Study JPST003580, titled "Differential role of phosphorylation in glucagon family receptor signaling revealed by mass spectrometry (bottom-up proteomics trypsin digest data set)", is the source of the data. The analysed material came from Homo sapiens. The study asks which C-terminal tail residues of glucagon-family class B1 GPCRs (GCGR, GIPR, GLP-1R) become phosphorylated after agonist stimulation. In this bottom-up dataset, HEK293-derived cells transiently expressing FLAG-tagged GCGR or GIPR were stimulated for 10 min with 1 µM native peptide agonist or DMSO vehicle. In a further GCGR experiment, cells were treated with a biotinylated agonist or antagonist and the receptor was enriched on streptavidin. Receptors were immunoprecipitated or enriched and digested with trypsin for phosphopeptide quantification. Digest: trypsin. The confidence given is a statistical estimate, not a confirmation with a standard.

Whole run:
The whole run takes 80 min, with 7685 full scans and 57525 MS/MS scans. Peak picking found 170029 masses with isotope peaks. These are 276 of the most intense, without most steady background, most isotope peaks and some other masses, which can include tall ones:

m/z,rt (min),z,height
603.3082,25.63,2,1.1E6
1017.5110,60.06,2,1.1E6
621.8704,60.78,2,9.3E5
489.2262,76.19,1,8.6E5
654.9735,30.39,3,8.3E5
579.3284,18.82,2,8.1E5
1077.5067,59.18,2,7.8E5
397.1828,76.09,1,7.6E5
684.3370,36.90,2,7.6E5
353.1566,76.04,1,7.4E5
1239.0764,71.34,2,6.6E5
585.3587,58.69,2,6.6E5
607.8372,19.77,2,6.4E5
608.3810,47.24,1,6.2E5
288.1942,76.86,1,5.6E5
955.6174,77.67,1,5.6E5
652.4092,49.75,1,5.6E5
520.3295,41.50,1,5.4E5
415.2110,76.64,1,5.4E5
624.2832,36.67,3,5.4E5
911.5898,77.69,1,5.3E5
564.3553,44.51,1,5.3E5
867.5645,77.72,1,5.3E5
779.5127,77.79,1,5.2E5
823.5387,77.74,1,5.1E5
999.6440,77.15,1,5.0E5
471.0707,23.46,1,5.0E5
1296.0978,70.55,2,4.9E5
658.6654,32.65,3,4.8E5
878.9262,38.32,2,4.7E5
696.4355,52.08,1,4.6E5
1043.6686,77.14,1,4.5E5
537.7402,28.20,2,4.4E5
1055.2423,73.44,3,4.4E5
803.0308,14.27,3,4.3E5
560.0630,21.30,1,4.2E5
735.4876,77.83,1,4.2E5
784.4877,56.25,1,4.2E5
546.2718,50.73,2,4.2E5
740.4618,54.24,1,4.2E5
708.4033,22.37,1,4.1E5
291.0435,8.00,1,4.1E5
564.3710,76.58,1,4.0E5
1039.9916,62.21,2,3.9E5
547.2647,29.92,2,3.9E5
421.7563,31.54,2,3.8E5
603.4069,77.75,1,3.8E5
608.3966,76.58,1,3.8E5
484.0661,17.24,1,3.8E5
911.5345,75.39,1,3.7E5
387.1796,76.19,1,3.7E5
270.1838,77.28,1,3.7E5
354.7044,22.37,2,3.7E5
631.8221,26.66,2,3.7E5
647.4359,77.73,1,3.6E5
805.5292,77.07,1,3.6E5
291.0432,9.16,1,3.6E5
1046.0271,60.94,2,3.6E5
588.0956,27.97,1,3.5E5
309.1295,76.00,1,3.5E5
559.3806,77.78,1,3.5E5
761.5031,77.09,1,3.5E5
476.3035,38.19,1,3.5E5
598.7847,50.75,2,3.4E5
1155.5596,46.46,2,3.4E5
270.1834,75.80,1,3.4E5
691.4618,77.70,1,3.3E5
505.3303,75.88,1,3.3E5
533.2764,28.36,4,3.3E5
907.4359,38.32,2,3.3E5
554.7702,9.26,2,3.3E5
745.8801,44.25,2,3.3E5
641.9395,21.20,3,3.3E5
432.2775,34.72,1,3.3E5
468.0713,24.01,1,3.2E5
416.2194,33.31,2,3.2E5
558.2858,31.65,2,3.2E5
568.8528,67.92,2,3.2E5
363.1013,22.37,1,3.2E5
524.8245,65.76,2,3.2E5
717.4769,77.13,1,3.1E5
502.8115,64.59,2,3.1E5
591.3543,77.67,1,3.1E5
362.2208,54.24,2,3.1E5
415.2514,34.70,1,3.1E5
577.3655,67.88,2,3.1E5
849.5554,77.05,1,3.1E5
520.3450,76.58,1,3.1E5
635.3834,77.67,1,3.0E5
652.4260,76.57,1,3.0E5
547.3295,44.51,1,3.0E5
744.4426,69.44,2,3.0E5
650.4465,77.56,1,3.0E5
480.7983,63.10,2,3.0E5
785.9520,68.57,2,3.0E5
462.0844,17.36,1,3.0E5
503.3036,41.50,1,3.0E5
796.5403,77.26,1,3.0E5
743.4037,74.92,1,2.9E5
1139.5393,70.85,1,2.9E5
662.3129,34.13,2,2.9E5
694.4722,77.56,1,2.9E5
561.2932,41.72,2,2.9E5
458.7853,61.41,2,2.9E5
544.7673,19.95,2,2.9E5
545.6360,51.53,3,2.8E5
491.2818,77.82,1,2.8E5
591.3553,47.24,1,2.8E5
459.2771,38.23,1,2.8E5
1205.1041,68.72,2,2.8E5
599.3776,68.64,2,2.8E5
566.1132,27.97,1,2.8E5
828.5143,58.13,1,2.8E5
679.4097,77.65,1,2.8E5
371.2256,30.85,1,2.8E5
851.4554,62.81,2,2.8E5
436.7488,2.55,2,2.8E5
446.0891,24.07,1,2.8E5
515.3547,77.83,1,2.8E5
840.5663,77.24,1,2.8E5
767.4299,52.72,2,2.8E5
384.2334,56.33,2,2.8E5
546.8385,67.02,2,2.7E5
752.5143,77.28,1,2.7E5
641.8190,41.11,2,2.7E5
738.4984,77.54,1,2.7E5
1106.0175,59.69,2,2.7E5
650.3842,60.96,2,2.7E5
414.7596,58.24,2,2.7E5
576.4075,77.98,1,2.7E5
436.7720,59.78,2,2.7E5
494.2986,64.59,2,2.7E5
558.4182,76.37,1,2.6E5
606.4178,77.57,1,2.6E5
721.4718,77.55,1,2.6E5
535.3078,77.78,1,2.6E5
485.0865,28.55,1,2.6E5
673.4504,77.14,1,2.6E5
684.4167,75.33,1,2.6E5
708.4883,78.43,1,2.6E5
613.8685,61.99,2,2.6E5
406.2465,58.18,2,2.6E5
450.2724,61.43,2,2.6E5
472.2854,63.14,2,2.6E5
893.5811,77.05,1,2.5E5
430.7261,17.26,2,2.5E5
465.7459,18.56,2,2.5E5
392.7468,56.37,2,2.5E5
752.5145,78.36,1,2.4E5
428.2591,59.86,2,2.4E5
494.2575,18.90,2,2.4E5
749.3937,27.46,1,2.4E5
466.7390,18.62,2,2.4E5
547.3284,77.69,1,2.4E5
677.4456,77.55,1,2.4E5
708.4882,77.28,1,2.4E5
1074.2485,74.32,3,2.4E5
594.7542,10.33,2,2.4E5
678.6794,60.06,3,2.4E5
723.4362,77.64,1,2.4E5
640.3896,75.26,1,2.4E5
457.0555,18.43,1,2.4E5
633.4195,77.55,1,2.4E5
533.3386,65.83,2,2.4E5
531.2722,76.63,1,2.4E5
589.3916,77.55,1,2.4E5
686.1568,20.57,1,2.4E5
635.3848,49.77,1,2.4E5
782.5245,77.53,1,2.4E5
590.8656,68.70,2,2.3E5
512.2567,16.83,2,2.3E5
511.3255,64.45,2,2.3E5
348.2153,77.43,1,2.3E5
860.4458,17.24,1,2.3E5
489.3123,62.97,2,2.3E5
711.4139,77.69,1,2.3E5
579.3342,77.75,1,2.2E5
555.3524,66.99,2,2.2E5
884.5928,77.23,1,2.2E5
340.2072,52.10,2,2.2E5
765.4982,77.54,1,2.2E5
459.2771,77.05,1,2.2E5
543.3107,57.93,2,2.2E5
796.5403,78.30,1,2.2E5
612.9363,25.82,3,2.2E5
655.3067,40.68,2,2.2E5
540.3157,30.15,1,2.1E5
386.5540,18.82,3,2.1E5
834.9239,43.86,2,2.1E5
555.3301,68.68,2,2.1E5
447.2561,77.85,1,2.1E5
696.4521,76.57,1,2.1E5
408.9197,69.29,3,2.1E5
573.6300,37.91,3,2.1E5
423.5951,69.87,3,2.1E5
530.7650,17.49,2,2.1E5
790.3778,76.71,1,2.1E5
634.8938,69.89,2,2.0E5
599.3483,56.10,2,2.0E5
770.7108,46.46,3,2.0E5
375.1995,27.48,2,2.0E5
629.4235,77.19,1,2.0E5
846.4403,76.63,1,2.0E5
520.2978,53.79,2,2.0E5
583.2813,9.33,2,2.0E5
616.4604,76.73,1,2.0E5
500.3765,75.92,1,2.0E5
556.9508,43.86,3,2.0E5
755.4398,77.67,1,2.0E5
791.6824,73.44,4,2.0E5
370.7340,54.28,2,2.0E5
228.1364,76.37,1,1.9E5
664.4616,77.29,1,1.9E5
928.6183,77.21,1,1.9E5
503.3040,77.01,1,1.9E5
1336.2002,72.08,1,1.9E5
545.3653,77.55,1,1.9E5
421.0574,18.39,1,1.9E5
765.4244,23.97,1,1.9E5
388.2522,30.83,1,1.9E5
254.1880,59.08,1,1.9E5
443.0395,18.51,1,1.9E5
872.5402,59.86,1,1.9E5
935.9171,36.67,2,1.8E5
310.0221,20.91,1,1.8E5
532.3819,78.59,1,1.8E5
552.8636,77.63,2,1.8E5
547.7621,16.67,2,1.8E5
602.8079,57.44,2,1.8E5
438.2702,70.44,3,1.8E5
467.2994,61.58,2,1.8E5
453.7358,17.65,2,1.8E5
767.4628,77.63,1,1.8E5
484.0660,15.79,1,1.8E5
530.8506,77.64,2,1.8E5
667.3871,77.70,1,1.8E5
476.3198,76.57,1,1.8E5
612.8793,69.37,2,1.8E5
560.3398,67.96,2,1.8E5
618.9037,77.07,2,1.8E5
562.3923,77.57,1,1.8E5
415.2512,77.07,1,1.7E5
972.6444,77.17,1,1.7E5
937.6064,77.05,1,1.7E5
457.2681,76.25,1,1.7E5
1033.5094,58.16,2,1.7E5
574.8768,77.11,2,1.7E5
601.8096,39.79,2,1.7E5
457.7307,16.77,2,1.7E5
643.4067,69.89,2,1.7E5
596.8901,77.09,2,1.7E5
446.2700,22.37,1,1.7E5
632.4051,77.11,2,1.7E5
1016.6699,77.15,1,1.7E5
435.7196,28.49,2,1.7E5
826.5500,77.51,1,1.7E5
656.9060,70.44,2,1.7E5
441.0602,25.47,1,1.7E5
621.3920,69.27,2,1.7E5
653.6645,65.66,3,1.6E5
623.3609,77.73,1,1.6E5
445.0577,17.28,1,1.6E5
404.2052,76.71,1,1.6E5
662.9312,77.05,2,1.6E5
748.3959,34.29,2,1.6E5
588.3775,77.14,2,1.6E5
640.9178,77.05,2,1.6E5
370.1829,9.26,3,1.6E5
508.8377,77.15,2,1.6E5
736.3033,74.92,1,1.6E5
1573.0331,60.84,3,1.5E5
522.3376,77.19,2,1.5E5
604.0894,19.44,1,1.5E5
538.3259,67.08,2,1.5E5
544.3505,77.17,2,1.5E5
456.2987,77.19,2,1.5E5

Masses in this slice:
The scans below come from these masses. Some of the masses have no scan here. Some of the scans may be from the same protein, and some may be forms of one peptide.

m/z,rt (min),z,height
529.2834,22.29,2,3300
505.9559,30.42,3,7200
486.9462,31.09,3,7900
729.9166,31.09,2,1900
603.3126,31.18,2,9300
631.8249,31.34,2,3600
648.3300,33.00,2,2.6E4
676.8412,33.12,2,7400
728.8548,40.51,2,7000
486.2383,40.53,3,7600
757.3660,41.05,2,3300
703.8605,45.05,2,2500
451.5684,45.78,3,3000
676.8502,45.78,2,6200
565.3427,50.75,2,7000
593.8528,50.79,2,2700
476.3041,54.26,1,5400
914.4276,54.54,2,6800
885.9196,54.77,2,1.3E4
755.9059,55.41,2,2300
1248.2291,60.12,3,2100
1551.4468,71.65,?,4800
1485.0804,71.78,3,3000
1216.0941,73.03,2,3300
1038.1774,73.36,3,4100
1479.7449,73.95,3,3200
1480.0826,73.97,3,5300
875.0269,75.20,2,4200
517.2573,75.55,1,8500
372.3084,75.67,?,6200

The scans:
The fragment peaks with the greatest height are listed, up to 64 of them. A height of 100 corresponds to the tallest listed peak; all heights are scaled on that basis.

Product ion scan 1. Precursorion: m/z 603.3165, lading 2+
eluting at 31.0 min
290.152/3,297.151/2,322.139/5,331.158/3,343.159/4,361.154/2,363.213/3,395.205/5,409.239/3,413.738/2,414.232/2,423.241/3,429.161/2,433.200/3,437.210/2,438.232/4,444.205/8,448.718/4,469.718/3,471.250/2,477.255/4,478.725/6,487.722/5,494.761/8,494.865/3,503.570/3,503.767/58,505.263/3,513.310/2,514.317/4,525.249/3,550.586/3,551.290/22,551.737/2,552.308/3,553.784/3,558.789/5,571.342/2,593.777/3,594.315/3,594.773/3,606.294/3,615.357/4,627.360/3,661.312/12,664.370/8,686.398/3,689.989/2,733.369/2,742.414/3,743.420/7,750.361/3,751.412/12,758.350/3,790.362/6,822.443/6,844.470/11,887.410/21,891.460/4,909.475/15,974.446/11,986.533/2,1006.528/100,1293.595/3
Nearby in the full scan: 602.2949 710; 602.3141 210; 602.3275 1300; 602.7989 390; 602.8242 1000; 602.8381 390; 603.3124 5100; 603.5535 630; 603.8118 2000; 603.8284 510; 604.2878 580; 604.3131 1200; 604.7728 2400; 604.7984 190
Ion assignments: 395.205: y3 | 551.290: y5 | 664.370: y6 | 751.412: y7 | 822.443: y8 | 909.475: y9 | 1006.528: y10 | 503.767: y10++ | 297.151: b3 | 891.460: y9-H2O | 494.761: y10-H2O++ | 558.789: y11-H2O++ | 437.210: b5-H2O | 594.315: parent-H2O++ | 343.159: internal PSAS
Best match: AQPSASLGVGYR, probability 99%
Protein: RNA-binding protein 14 (RBM14, Q96PK6)

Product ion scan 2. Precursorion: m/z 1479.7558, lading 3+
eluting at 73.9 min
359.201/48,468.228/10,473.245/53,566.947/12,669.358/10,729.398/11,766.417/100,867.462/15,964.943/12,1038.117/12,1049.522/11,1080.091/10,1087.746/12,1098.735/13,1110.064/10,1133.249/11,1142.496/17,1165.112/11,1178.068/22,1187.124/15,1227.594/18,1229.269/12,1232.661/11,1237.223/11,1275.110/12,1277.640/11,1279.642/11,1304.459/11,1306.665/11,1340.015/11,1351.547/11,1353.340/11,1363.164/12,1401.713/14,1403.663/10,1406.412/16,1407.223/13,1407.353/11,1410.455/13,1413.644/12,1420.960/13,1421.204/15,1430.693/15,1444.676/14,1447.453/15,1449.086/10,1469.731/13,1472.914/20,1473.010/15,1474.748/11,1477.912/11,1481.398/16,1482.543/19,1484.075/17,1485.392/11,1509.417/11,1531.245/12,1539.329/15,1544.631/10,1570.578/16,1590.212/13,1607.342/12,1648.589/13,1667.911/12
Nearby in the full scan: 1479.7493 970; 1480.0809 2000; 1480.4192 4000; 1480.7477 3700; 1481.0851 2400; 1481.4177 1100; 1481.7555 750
Ion assignments: 359.201: y3 | 473.245: y4 | 669.358: y6 | 766.417: y7 | 867.462: y8 | 1227.594: y11 | 729.398: b6 | 1306.665: b23++ | 1407.223: b25++ | 1275.110: y24-NH3++ | 1469.731: y27-NH3++
Best match: THLYTLILNPDNSFEILVDQSVVNSGNLLNDMTPPVNPSR, probability 60%; or another sequence or form, probability 40%
Protein: Calnexin (CANX, P27824), if the peptide is right

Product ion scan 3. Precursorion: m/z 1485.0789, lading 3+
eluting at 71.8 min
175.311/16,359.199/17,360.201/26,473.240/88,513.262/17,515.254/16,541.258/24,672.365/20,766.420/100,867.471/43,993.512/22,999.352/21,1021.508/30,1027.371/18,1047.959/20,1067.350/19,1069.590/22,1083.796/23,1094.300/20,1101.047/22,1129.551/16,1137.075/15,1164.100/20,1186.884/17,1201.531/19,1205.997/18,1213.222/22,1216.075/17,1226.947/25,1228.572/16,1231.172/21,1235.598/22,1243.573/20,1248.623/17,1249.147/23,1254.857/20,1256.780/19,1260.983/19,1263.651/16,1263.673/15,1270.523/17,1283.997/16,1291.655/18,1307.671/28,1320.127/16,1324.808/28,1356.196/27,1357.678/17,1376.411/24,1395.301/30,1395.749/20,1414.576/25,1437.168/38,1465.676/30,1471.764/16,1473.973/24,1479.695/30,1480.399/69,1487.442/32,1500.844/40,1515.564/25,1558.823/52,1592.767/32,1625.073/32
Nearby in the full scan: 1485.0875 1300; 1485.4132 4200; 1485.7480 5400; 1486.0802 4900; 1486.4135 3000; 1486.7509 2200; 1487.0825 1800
Ion assignments: 359.199: y3 | 473.240: y4 | 766.420: y7 | 867.471: y8 | 1129.551: y10 | 1243.573: y11 | 1291.655: y24++ | 515.254: b4 | 1069.590: b9 | 1395.749: b12 | 1164.100: b20++ | 1263.673: b11-H2O | 1248.623: b22-NH3++
Best match: THLYTLILNPDNSFEILVDQSVVNSGNLLNDM[Oxidation]TPPVNPSR, probability 90%
Protein: Calnexin (CANX, P27824)

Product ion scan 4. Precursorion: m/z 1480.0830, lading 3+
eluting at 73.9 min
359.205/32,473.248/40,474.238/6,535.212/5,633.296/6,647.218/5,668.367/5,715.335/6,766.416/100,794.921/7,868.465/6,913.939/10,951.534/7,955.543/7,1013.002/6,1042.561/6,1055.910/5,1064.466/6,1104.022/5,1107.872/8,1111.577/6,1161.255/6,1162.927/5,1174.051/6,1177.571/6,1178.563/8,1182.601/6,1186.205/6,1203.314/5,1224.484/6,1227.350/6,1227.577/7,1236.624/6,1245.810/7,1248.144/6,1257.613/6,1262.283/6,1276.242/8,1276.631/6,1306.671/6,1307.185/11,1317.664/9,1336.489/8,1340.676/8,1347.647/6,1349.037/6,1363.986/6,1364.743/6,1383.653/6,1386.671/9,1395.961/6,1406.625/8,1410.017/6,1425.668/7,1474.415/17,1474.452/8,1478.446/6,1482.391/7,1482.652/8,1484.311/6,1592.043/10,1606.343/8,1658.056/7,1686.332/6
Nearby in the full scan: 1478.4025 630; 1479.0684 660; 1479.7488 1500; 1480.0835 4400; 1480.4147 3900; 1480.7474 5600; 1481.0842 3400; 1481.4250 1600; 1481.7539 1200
Ion assignments: 359.205: y3 | 473.248: y4 | 766.416: y7 | 1227.577: y11 | 1340.676: y12 | 1177.571: y22++ | 955.543: b8 | 1042.561: b18++ | 1306.671: b23++ | 1248.144: b22-H2O++
Best match: THLYTLILNPDNSFEILVDQSVVNSGNLLNDMTPPVNPSR isolated at M+1, probability 25%; or another sequence or form, probability 75%
Protein: Calnexin (CANX, P27824), if the peptide is right

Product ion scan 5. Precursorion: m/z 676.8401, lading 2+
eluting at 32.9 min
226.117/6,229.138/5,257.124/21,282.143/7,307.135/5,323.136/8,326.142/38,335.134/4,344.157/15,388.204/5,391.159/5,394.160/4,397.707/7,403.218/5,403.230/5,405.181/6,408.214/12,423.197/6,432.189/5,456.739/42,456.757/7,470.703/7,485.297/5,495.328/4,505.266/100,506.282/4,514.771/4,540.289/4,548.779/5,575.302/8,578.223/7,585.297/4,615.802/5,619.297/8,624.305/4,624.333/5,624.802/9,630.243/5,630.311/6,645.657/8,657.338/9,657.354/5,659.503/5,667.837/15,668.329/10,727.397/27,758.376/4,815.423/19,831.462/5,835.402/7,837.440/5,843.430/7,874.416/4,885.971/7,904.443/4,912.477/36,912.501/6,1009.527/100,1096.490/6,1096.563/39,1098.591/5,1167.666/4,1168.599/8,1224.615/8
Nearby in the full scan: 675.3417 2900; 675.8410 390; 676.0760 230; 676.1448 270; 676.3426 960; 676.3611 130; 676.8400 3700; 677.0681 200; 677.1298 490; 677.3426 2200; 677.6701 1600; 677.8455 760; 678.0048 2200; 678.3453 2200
Ion assignments: 403.230: y3 | 619.297: y5 | 815.423: y7 | 408.214: y7++ | 912.477: y8 | 456.739: y8++ | 1009.527: y9 | 505.266: y9++ | 1096.563: y10 | 548.779: y10++ | 1224.615: y12 | 257.124: b3 | 344.157: b4 | 575.302: y11-H2O++ | 326.142: b4-H2O | 423.197: b5-H2O | 667.837: parent-H2O++ | 668.329: parent-NH3++ | 282.143: internal SPP
Best match: [Carbamidomethyl]-AGASPPPVSELDR, probability 70%; or another sequence or form, probability 30%
Protein: Transmembrane protein 160 (TMEM160, Q9NX00), if the peptide is right

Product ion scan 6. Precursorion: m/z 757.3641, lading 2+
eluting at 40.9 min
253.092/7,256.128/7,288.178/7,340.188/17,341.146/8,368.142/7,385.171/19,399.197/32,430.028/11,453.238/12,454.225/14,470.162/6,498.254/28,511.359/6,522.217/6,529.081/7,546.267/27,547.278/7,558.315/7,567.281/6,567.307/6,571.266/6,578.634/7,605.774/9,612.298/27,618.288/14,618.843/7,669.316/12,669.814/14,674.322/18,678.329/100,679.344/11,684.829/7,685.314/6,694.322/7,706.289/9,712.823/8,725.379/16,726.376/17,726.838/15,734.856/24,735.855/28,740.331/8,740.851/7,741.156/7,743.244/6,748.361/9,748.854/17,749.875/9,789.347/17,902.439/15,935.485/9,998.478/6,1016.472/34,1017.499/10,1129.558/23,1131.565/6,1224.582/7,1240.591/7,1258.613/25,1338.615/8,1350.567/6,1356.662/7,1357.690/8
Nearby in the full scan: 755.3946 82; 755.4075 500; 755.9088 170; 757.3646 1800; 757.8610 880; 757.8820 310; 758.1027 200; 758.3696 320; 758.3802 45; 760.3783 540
Ion assignments: 399.197: y3 | 546.267: y4 | 674.322: y5 | 789.347: y6 | 902.439: y7 | 1016.472: y8 | 1129.558: y9 | 1258.613: y10 | 678.329: y11++ | 256.128: b2 | 385.171: b3 | 498.254: b4 | 612.298: b5 | 725.379: b6 | 998.478: y8-H2O | 1240.591: y10-H2O | 1338.615: y11-NH3 | 669.814: y11-NH3++ | 618.288: b10-NH3++ | 748.361: parent-H2O++ | 748.854: parent-NH3++ | 253.092: internal HD | 340.188: internal PEL | 454.225: internal PELN
Best match: [Carbamidomethyl]-TPELNLDQFHDK, probability 85%; or another sequence or form, probability 15%
Protein: Calnexin (CANX, P27824)

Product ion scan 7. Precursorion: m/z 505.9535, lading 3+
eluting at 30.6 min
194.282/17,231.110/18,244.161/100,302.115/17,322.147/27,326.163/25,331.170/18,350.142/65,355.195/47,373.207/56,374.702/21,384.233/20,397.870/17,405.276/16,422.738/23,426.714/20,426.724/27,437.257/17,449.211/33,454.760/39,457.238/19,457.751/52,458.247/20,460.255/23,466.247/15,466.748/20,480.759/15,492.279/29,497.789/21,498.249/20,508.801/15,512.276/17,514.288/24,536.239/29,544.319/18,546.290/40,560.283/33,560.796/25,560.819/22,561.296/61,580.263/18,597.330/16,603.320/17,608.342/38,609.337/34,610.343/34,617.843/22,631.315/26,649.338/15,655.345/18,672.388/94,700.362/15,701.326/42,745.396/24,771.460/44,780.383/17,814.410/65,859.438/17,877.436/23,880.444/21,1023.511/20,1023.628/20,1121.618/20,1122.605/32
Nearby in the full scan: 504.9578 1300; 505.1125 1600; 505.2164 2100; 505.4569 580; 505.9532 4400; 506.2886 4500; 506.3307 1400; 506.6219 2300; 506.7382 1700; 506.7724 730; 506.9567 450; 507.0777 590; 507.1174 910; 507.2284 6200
Ion assignments: 244.161: y2 | 373.207: y3 | 672.388: y6 | 771.460: y7 | 454.760: y8++ | 512.276: y9++ | 560.796: y10++ | 608.342: b5 | 745.396: b6 | 422.738: b7++ | 466.247: b8++ | 355.195: y3-H2O | 514.288: b9-NH3++ | 350.142: internal PDH | 449.211: internal PDHV | 560.283: internal PLPDH
Best match: [Carbamidomethyl]-KPLPDHVSIVEPK, probability 65%; or K[Carbamidomethyl]PLPDHVSIVEPK, probability 10%; or another sequence or form, probability 25%
Same sequence; the site is what is uncertain.
Protein: Small ribosomal subunit protein uS3 (RPS3, P23396), if the peptide is right

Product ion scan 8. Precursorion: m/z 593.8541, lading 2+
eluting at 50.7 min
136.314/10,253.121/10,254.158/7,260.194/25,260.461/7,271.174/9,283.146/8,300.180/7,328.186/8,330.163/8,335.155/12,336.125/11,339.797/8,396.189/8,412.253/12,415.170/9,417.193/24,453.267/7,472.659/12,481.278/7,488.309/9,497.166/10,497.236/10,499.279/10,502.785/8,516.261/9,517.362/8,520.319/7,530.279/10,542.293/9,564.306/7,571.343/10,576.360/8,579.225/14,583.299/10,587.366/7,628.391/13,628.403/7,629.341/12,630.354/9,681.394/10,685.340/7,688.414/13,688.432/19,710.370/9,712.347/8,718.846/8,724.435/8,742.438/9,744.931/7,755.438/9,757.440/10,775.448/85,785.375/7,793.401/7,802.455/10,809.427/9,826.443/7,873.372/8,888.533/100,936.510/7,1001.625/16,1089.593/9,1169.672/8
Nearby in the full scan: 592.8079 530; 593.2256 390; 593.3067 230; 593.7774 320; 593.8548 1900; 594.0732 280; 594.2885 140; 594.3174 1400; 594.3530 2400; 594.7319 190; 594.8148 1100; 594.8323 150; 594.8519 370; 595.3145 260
Ion assignments: 260.194: y2 | 488.309: y4 | 587.366: y5 | 688.432: y6 | 775.448: y7 | 888.533: y8 | 1001.625: y9 | 412.253: b4 | 499.279: b5 | 757.440: y7-H2O | 481.278: b5-H2O | 681.394: b7-H2O | 271.174: a3 | 328.186: internal VEV | 330.163: internal TVE | 417.193: internal STVE
Best match: [Carbamidomethyl]-AGIISTVEVLK, probability 75%; or another sequence or form, probability 25%
Protein: Puromycin-sensitive aminopeptidase (NPEPPS, P55786), if the peptide is right

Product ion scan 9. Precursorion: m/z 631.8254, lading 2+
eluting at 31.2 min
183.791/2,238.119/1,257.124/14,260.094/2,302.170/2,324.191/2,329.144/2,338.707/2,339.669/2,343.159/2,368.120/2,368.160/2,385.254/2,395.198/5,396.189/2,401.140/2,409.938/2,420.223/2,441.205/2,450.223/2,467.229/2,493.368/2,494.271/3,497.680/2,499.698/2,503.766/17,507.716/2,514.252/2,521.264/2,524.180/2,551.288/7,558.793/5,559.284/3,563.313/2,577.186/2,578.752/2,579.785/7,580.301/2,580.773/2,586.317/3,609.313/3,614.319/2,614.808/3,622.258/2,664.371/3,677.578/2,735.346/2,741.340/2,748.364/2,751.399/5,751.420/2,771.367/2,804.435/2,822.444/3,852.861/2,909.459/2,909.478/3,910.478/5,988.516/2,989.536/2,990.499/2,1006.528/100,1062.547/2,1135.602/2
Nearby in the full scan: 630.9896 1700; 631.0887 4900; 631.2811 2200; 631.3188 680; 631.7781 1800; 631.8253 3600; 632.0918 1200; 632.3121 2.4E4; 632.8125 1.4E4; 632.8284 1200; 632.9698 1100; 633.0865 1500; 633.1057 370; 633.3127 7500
Relative to scan 1, this peptide measures about 57.02 Da heavier. Shared peaks include that scan's y3, y5, y6, y7, y8, y9, y10 and y10++.
Ion assignments: 395.198: y3 | 494.271: y4 | 551.288: y5 | 664.371: y6 | 751.420: y7 | 822.444: y8 | 909.478: y9 | 1006.528: y10 | 503.766: y10++ | 257.124: b2 | 441.205: b4 | 804.435: y8-H2O | 988.516: y10-H2O | 558.793: y11-H2O++ | 559.284: y11-NH3++ | 343.159: internal PSAS
Best match: [Carbamidomethyl]-AQPSASLGVGYR, probability 70%; or another sequence or form, probability 30%
Protein: RNA-binding protein 14 (RBM14, Q96PK6), if the peptide is right

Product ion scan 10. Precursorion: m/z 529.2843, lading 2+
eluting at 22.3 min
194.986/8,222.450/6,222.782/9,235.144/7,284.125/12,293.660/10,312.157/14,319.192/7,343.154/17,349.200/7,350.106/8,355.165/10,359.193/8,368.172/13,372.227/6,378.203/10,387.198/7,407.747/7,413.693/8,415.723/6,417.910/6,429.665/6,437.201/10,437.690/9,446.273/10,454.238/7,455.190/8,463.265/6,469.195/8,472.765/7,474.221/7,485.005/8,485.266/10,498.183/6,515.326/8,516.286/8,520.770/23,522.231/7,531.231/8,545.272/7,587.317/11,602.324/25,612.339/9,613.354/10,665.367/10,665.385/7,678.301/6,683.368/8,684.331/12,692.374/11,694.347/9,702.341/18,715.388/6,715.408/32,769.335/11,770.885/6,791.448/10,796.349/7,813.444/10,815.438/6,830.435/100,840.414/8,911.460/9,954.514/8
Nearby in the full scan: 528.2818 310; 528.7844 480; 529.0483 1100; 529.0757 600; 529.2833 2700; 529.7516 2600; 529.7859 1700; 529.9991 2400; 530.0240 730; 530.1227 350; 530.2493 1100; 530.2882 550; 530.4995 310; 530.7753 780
Ion assignments: 359.193: y3 | 602.324: y5 | 715.408: y6 | 830.435: y7 | 415.723: y7++ | 911.460: b8 | 349.200: y6-H2O++ | 463.265: y8-H2O++ | 520.770: parent-NH3++
Best match: NLDISRPDK, probability 99%
Protein: Dolichyl-diphosphooligosaccharide--protein glycosyltransferase subunit STT3A (STT3A, P46977)

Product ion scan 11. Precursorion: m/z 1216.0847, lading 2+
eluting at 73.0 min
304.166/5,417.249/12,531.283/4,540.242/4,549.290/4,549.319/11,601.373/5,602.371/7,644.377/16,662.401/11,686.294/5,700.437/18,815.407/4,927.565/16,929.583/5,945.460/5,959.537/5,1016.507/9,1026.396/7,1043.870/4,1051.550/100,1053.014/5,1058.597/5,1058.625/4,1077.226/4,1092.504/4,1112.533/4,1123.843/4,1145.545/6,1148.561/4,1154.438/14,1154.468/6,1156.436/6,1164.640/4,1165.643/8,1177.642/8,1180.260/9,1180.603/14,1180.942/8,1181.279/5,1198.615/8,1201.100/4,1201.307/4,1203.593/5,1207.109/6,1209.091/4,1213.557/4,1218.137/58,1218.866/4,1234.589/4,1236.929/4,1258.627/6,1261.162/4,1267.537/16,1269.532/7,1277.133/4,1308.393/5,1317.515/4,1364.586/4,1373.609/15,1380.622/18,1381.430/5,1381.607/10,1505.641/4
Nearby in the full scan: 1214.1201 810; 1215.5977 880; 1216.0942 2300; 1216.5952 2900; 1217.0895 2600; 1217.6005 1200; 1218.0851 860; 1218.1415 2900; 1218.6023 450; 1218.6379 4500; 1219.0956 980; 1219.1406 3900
Ion assignments: 549.319: y4 | 662.401: y5 | 1051.550: y8 | 1164.640: y9 | 304.166: b2 | 417.249: b3 | 1154.438: b9 | 1267.537: b10 | 1380.622: b11
Best match: [Carbamidomethyl]-VFIMDSC[Carbamidomethyl]DELIPEYLNFIR, probability 40%; or another sequence or form, probability 60%
Protein: Heat shock protein HSP 90-beta (HSP90AB1, P08238), if the peptide is right

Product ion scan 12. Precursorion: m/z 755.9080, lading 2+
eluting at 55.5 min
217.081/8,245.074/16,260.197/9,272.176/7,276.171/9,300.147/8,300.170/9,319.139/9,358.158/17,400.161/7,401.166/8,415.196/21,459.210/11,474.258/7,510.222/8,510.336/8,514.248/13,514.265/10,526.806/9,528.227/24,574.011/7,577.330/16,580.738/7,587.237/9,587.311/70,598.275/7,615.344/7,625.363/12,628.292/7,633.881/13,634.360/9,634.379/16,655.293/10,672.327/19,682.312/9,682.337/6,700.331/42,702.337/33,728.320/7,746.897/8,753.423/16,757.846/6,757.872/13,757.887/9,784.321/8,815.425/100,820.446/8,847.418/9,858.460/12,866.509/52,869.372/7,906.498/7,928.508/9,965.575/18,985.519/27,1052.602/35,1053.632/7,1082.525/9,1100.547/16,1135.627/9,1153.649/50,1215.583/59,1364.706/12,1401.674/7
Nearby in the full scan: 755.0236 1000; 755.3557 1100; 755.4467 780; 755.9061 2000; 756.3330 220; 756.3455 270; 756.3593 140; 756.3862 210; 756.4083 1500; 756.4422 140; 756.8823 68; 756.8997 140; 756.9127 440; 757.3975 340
Ion assignments: 260.197: y2 | 510.336: y4 | 625.363: y5 | 753.423: y6 | 866.509: y7 | 965.575: y8 | 1052.602: y9 | 526.806: y9++ | 1153.649: y10 | 577.330: y10++ | 633.881: y11++ | 245.074: b2 | 358.158: b3 | 459.210: b4 | 1364.706: b12 | 1135.627: y10-H2O | 528.227: b5-H2O | 217.081: a2 | 746.897: parent-H2O++ | 634.379: y11++ isotope
Best match: DEITSVLQDHLIK, probability 99%
Protein: E3 ubiquitin-protein ligase listerin (LTN1, O94822)

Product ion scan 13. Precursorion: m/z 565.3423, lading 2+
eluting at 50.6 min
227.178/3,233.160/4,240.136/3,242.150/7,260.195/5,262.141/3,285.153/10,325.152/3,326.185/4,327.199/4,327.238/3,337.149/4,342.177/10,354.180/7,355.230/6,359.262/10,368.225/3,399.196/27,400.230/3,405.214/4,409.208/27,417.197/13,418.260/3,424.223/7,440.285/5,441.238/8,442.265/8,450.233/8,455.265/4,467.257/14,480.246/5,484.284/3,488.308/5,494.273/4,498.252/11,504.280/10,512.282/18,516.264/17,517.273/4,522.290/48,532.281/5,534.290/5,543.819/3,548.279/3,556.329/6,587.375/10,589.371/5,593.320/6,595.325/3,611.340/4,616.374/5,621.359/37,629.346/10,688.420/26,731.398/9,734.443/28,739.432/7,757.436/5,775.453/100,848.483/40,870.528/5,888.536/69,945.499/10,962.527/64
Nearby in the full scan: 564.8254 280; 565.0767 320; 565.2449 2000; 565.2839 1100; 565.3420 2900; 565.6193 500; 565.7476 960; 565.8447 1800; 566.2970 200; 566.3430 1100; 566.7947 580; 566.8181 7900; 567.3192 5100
Ion assignments: 260.195: y2 | 359.262: y3 | 488.308: y4 | 587.375: y5 | 688.420: y6 | 775.453: y7 | 888.536: y8 | 242.150: b3 | 355.230: b4 | 442.265: b5 | 757.436: y7-H2O | 870.528: y8-H2O | 327.238: a4 | 556.329: parent-H2O++ | 417.197: internal STVE
Best match: AGIISTVEVLK, probability 99%
Protein: Puromycin-sensitive aminopeptidase (NPEPPS, P55786)

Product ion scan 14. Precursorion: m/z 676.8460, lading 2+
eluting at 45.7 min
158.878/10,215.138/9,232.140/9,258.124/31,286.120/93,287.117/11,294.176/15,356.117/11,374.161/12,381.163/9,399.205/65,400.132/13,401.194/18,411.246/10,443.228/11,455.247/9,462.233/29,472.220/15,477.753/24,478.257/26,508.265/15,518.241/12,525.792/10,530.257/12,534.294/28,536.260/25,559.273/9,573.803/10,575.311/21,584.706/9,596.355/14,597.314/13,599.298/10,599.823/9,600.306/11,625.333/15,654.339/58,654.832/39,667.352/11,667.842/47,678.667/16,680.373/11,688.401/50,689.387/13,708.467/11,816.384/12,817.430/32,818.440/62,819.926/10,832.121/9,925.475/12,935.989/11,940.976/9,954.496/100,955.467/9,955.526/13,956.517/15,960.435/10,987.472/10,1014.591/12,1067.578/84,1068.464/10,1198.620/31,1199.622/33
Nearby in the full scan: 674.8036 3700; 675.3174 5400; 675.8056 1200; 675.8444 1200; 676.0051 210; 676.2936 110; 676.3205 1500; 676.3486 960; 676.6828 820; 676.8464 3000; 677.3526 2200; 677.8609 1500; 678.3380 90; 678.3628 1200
Ion assignments: 232.140: y2 | 443.228: y4 | 597.314: y6 | 654.339: y7 | 954.496: y10 | 477.753: y10++ | 399.205: b5 | 625.333: b7-NH3 | 667.842: parent-H2O++ | 478.257: y10++ isotope
Best match: GARGGRSGGGPPNGR, probability 90%
Protein: Serine/threonine-protein phosphatase 1 regulatory subunit 10 (PPP1R10, Q96QC0)

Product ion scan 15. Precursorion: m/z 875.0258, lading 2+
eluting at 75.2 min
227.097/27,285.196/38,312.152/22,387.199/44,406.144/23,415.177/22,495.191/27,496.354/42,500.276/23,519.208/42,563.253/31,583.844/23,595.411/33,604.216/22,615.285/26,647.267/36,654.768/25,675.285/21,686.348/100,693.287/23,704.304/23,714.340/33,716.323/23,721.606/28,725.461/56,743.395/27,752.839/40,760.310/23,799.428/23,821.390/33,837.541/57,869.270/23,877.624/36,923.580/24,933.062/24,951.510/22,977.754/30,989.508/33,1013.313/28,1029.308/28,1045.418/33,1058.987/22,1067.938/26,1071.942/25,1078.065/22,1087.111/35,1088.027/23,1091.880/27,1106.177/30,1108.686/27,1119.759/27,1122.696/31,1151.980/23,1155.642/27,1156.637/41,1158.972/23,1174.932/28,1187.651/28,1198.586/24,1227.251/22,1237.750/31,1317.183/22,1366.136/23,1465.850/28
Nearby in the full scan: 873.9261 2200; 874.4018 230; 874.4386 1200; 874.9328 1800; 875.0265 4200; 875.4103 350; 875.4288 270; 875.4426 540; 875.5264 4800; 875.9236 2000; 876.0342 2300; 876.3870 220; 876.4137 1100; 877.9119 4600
Ion assignments: 387.199: y3 | 500.276: y4 | 686.348: y6 | 799.428: y7 | 1465.850: y13 | 496.354: b4 | 595.411: b5 | 837.541: b7
Best match: [Carbamidomethyl]-LLIVVELLLGEIPDR, probability 75%; or another sequence or form, probability 25%
Protein: 26S proteasome non-ATPase regulatory subunit 3 (PSMD3, O43242), if the peptide is right

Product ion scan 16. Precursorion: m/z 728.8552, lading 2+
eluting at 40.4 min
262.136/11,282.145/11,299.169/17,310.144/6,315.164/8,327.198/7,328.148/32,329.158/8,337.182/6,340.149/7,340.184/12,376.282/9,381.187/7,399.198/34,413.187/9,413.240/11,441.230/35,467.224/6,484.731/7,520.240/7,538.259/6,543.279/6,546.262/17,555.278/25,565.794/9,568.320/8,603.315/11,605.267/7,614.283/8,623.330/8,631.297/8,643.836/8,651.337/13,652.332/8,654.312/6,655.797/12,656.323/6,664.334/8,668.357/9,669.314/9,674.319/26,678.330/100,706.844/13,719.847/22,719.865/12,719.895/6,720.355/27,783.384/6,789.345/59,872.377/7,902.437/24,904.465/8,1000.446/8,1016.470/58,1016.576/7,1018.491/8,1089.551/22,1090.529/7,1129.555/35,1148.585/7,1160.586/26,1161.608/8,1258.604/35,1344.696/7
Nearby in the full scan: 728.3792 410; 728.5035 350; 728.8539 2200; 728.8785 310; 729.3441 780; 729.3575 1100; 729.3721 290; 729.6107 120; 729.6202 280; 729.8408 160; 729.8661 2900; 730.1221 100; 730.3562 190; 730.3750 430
Compared with scan 6, the neutral mass is about 57.02 Da lighter. The peaks in common include scan 6's y4, y5, y6, y7, y8, y9, y10 and y11++. Shifted by that mass: scan 6's b3 to 328.148, b4 to 441.230, b5 to 555.278, b6 to 668.357.
Ion assignments: 262.136: y2 | 399.198: y3 | 546.262: y4 | 674.319: y5 | 789.345: y6 | 902.437: y7 | 1016.470: y8 | 1129.555: y9 | 1258.604: y10 | 678.330: y11++ | 328.148: b3 | 441.230: b4 | 555.278: b5 | 668.357: b6 | 783.384: b7 | 655.797: b11++ | 381.187: y3-H2O | 669.314: y11-H2O++ | 651.337: b6-NH3 | 719.847: parent-H2O++ | 340.184: internal PEL
Best match: TPELNLDQFHDK, probability 99%
Protein: Calnexin (CANX, P27824)

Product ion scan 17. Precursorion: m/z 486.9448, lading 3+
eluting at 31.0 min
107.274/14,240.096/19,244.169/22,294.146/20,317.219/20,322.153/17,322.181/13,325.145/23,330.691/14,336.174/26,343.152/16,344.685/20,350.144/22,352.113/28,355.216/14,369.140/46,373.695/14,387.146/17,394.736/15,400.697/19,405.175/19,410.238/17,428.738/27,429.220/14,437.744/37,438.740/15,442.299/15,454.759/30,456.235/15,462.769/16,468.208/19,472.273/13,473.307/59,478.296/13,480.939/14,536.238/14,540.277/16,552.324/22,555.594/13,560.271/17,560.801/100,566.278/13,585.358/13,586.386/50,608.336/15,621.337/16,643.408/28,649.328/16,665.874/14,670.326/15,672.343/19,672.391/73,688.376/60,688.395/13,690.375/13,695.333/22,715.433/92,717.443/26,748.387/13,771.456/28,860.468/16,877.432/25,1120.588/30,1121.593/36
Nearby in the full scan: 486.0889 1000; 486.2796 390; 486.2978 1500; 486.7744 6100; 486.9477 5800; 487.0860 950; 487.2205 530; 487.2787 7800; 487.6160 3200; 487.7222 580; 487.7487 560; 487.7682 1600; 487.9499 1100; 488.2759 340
Ion assignments: 244.169: y2 | 472.273: y4 | 585.358: y5 | 672.391: y6 | 771.456: y7 | 454.759: y8++ | 1120.588: y10 | 560.801: y10++ | 665.874: y12++ | 688.376: b6 | 437.744: b8++ | 608.336: b11++ | 336.174: b6-NH3++ | 428.738: b8-H2O++ | 480.939: parent-H2O+++ | 350.144: internal PDH | 649.328: internal PDHVSI | 1121.593: y10 isotope
Best match: KPLPDHVSIVEPK, probability 99%
Protein: Small ribosomal subunit protein uS3 (RPS3, P23396)

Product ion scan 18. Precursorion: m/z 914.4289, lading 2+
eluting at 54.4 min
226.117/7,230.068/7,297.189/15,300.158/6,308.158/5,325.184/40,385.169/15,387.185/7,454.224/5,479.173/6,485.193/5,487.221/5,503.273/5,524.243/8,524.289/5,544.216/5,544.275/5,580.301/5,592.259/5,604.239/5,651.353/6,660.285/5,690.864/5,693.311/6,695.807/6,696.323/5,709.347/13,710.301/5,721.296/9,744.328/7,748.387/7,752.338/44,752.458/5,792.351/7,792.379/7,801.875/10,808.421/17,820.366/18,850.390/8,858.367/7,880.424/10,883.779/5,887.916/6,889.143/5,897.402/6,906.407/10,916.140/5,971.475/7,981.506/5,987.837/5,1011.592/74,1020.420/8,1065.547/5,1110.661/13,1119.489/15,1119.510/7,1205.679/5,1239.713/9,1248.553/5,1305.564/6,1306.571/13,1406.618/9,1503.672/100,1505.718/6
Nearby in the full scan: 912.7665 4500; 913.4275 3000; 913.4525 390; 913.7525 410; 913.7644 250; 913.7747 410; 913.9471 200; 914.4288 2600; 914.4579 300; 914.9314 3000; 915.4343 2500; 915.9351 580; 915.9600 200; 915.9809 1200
Ion assignments: 524.243: y4 | 710.301: y6 | 1020.420: y8 | 1119.510: y9 | 1248.553: y10 | 1305.564: y11 | 1406.618: y12 | 1503.672: y13 | 752.338: y13++ | 801.875: y14++ | 850.390: y15++ | 226.117: b2 | 325.184: b3 | 580.301: b6 | 709.347: b7 | 808.421: b8 | 971.475: b9 | 297.189: a3 | 385.169: internal PTGE | 387.185: internal TGEV
Best match: [Carbamidomethyl]-APVPTGEVYFADSFDR, probability 90%
Protein: Calnexin (CANX, P27824)

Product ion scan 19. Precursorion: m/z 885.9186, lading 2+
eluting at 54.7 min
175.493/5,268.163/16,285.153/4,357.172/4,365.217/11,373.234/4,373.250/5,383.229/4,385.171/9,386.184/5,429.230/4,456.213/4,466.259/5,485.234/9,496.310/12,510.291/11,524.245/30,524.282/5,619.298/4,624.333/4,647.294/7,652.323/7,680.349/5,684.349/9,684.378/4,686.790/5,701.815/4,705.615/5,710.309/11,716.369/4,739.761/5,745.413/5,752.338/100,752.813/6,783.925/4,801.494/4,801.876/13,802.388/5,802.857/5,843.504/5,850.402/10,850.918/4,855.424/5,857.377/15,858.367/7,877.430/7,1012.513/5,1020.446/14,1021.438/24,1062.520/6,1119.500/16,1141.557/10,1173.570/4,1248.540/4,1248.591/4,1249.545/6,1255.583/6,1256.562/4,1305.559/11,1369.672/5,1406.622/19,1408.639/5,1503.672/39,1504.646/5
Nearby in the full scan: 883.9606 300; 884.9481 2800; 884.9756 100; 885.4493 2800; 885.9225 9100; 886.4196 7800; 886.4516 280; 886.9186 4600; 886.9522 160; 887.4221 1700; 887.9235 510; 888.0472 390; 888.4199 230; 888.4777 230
Against scan 18, the neutral mass is about 57.02 Da lighter. The peaks in common include scan 18's y9, y10, y11, y12, y13, y13++, y14++ and y15++. Moved by the same mass: scan 18's b3 to 268.163, b7 to 652.323.
Ion assignments: 524.245: y4 | 710.309: y6 | 857.377: y7 | 1020.446: y8 | 1119.500: y9 | 1248.540: y10 | 1305.559: y11 | 1406.622: y12 | 1503.672: y13 | 752.338: y13++ | 801.876: y14++ | 850.402: y15++ | 268.163: b3 | 365.217: b4 | 466.259: b5 | 652.323: b7 | 624.333: a7 | 385.171: internal PTGE | 1249.545: y10 isotope
Best match: APVPTGEVYFADSFDR, probability 99%
Protein: Calnexin (CANX, P27824)

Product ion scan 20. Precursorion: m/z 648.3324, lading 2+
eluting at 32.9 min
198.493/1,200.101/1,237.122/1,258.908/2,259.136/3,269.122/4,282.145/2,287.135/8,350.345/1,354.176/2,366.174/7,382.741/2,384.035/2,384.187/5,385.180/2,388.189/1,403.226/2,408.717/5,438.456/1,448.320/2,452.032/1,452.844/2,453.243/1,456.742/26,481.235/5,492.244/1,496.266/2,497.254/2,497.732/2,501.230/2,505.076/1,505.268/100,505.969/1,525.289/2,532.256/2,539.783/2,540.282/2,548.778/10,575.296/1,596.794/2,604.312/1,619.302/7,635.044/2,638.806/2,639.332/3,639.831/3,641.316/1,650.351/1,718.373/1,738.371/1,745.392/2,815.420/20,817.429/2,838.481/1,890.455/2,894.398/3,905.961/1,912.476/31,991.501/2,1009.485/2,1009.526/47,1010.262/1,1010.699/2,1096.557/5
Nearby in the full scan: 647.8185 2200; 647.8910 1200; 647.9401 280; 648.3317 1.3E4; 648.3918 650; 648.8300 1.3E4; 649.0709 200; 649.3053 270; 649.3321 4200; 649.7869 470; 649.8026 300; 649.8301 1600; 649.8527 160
Ion assignments: 403.226: y3 | 619.302: y5 | 718.373: y6 | 815.420: y7 | 912.476: y8 | 456.742: y8++ | 1009.526: y9 | 505.268: y9++ | 1096.557: y10 | 548.778: y10++ | 200.101: b3 | 287.135: b4 | 384.187: b5 | 481.235: b6 | 496.266: y9-H2O++ | 539.783: y10-H2O++ | 575.296: y11-H2O++ | 269.122: b4-H2O | 366.174: b5-H2O | 453.243: a6 | 639.332: parent-H2O++ | 282.145: internal SPP | 540.282: y10-H2O++ isotope | 639.831: parent-H2O++ isotope
Best match: AGASPPPVSELDR, probability 99%
Protein: Transmembrane protein 160 (TMEM160, Q9NX00)

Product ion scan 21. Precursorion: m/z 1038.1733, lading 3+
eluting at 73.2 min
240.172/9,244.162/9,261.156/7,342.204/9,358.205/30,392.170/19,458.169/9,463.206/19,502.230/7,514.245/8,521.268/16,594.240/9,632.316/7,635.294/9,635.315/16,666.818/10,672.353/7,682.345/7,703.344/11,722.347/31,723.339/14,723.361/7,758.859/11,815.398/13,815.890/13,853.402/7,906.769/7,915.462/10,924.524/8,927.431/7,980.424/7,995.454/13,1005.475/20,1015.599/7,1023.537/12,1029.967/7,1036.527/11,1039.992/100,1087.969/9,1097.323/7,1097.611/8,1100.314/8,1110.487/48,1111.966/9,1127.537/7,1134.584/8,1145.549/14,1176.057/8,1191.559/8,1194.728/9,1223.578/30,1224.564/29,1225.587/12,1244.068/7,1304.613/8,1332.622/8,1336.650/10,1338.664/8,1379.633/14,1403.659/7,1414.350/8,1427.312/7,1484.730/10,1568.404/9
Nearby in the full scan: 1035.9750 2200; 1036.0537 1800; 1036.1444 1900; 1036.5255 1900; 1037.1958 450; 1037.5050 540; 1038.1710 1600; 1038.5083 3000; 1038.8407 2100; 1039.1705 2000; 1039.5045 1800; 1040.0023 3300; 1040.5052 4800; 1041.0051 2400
Ion assignments: 244.162: y2 | 358.205: y3 | 521.268: y4 | 635.315: y5 | 722.347: y6 | 995.454: y8 | 1110.487: y9 | 1223.578: y10 | 1336.650: y11 | 1244.068: y20++ | 915.462: b8 | 1145.549: b10 | 1039.992: y17-H2O++ | 1127.537: b10-H2O | 342.204: internal ILD | 502.230: internal ILDC[Carbamidomethyl]
Best match: LLTALNEC[Carbamidomethyl]TEWGQIFILDC[Carbamidomethyl]LSNYNPK, probability 90%
Protein: AP-2 complex subunit beta (AP2B1, P63010)

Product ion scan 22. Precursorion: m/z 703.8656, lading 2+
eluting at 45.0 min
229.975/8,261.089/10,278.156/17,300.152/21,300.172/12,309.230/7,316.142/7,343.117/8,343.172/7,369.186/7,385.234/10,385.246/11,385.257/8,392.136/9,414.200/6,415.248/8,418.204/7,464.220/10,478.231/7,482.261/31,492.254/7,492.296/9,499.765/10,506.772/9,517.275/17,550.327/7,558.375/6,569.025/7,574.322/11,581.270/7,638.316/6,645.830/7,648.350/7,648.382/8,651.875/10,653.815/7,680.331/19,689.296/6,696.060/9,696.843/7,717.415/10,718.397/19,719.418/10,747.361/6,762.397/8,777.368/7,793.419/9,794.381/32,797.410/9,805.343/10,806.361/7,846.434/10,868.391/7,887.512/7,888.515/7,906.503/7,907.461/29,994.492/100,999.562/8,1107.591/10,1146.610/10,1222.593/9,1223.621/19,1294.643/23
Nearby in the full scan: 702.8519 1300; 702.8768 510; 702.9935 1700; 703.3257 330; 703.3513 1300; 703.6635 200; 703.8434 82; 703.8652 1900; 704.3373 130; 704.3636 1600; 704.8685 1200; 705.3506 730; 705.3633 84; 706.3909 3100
Ion assignments: 418.204: y3 | 517.275: y4 | 680.331: y5 | 794.381: y6 | 907.461: y7 | 994.492: y8 | 1107.591: y9 | 1222.593: y10 | 300.152: b3 | 777.368: y6-NH3 | 638.316: y11-H2O++ | 482.261: b5-H2O | 478.231: internal SINY
Best match: LADISINYVNER, probability 99%
Protein: E3 ubiquitin-protein ligase listerin (LTN1, O94822)

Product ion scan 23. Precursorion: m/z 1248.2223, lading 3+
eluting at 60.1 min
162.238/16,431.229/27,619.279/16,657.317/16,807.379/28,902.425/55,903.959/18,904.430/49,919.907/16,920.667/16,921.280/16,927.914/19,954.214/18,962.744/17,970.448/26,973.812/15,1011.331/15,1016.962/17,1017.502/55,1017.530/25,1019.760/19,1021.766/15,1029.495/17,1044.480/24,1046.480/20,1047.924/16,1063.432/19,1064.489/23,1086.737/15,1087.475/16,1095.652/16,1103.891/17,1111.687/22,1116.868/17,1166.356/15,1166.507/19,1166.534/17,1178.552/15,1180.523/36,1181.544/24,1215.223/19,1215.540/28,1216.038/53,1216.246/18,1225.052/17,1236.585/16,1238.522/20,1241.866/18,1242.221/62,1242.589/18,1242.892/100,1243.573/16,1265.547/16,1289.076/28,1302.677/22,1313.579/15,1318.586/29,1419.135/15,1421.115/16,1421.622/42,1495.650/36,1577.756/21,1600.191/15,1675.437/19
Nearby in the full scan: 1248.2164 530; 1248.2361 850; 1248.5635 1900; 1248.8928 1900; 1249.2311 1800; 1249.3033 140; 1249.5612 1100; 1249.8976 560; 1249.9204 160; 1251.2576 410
Ion assignments: nothing assigned
Best match: none found

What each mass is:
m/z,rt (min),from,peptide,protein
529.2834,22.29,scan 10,NLDISRPDK,STT3A
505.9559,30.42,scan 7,[Carbamidomethyl]-KPLPDHVSIVEPK (uncertain),"RPS3, if the peptide is right"
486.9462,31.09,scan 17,KPLPDHVSIVEPK,RPS3
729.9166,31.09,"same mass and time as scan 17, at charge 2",KPLPDHVSIVEPK,RPS3
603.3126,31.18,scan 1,AQPSASLGVGYR,RBM14
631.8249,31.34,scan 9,[Carbamidomethyl]-AQPSASLGVGYR (uncertain),"RBM14, if the peptide is right"
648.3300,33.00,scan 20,AGASPPPVSELDR,TMEM160
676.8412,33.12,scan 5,[Carbamidomethyl]-AGASPPPVSELDR (uncertain),"TMEM160, if the peptide is right"
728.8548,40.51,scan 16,TPELNLDQFHDK,CANX
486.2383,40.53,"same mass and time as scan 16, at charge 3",TPELNLDQFHDK,CANX
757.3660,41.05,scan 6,[Carbamidomethyl]-TPELNLDQFHDK,CANX
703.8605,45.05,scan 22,LADISINYVNER,LTN1
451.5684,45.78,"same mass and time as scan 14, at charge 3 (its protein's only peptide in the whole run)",GARGGRSGGGPPNGR,PPP1R10 (rests on one peptide)
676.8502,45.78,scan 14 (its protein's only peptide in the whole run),GARGGRSGGGPPNGR,PPP1R10 (rests on one peptide)
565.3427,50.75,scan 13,AGIISTVEVLK,NPEPPS
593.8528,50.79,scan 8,[Carbamidomethyl]-AGIISTVEVLK (uncertain),"NPEPPS, if the peptide is right"
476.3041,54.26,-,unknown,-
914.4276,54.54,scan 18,[Carbamidomethyl]-APVPTGEVYFADSFDR,CANX
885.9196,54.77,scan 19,APVPTGEVYFADSFDR,CANX
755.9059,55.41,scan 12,DEITSVLQDHLIK,LTN1
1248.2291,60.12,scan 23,unknown,-
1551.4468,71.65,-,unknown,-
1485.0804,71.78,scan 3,THLYTLILNPDNSFEILVDQSVVNSGNLLNDM[Oxidation]TPPVNPSR,CANX
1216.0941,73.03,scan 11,[Carbamidomethyl]-VFIMDSC[Carbamidomethyl]DELIPEYLNFIR (only a guess),"HSP90AB1, if the peptide is right"
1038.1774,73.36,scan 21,LLTALNEC[Carbamidomethyl]TEWGQIFILDC[Carbamidomethyl]LSNYNPK,AP2B1
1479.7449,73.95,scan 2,THLYTLILNPDNSFEILVDQSVVNSGNLLNDMTPPVNPSR (uncertain),"CANX, if the peptide is right"
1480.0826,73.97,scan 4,THLYTLILNPDNSFEILVDQSVVNSGNLLNDMTPPVNPSR isolated at M+1 (only a guess),"CANX, if the peptide is right"
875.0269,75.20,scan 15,[Carbamidomethyl]-LLIVVELLLGEIPDR (uncertain),"PSMD3, if the peptide is right"
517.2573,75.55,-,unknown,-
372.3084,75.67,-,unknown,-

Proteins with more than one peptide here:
- Scans 3, 6, 16, 18 and 19: 3 peptides of Calnexin (CANX, P27824). These scans cover residues 62-77, 171-182 and 235-274 of its 592 residues. Scans 2 and 4 may belong here too.
- Scans 12 and 22: 2 peptides of E3 ubiquitin-protein ligase listerin (LTN1, O94822). These scans cover residues 188-200 and 597-608 of its 1766 residues.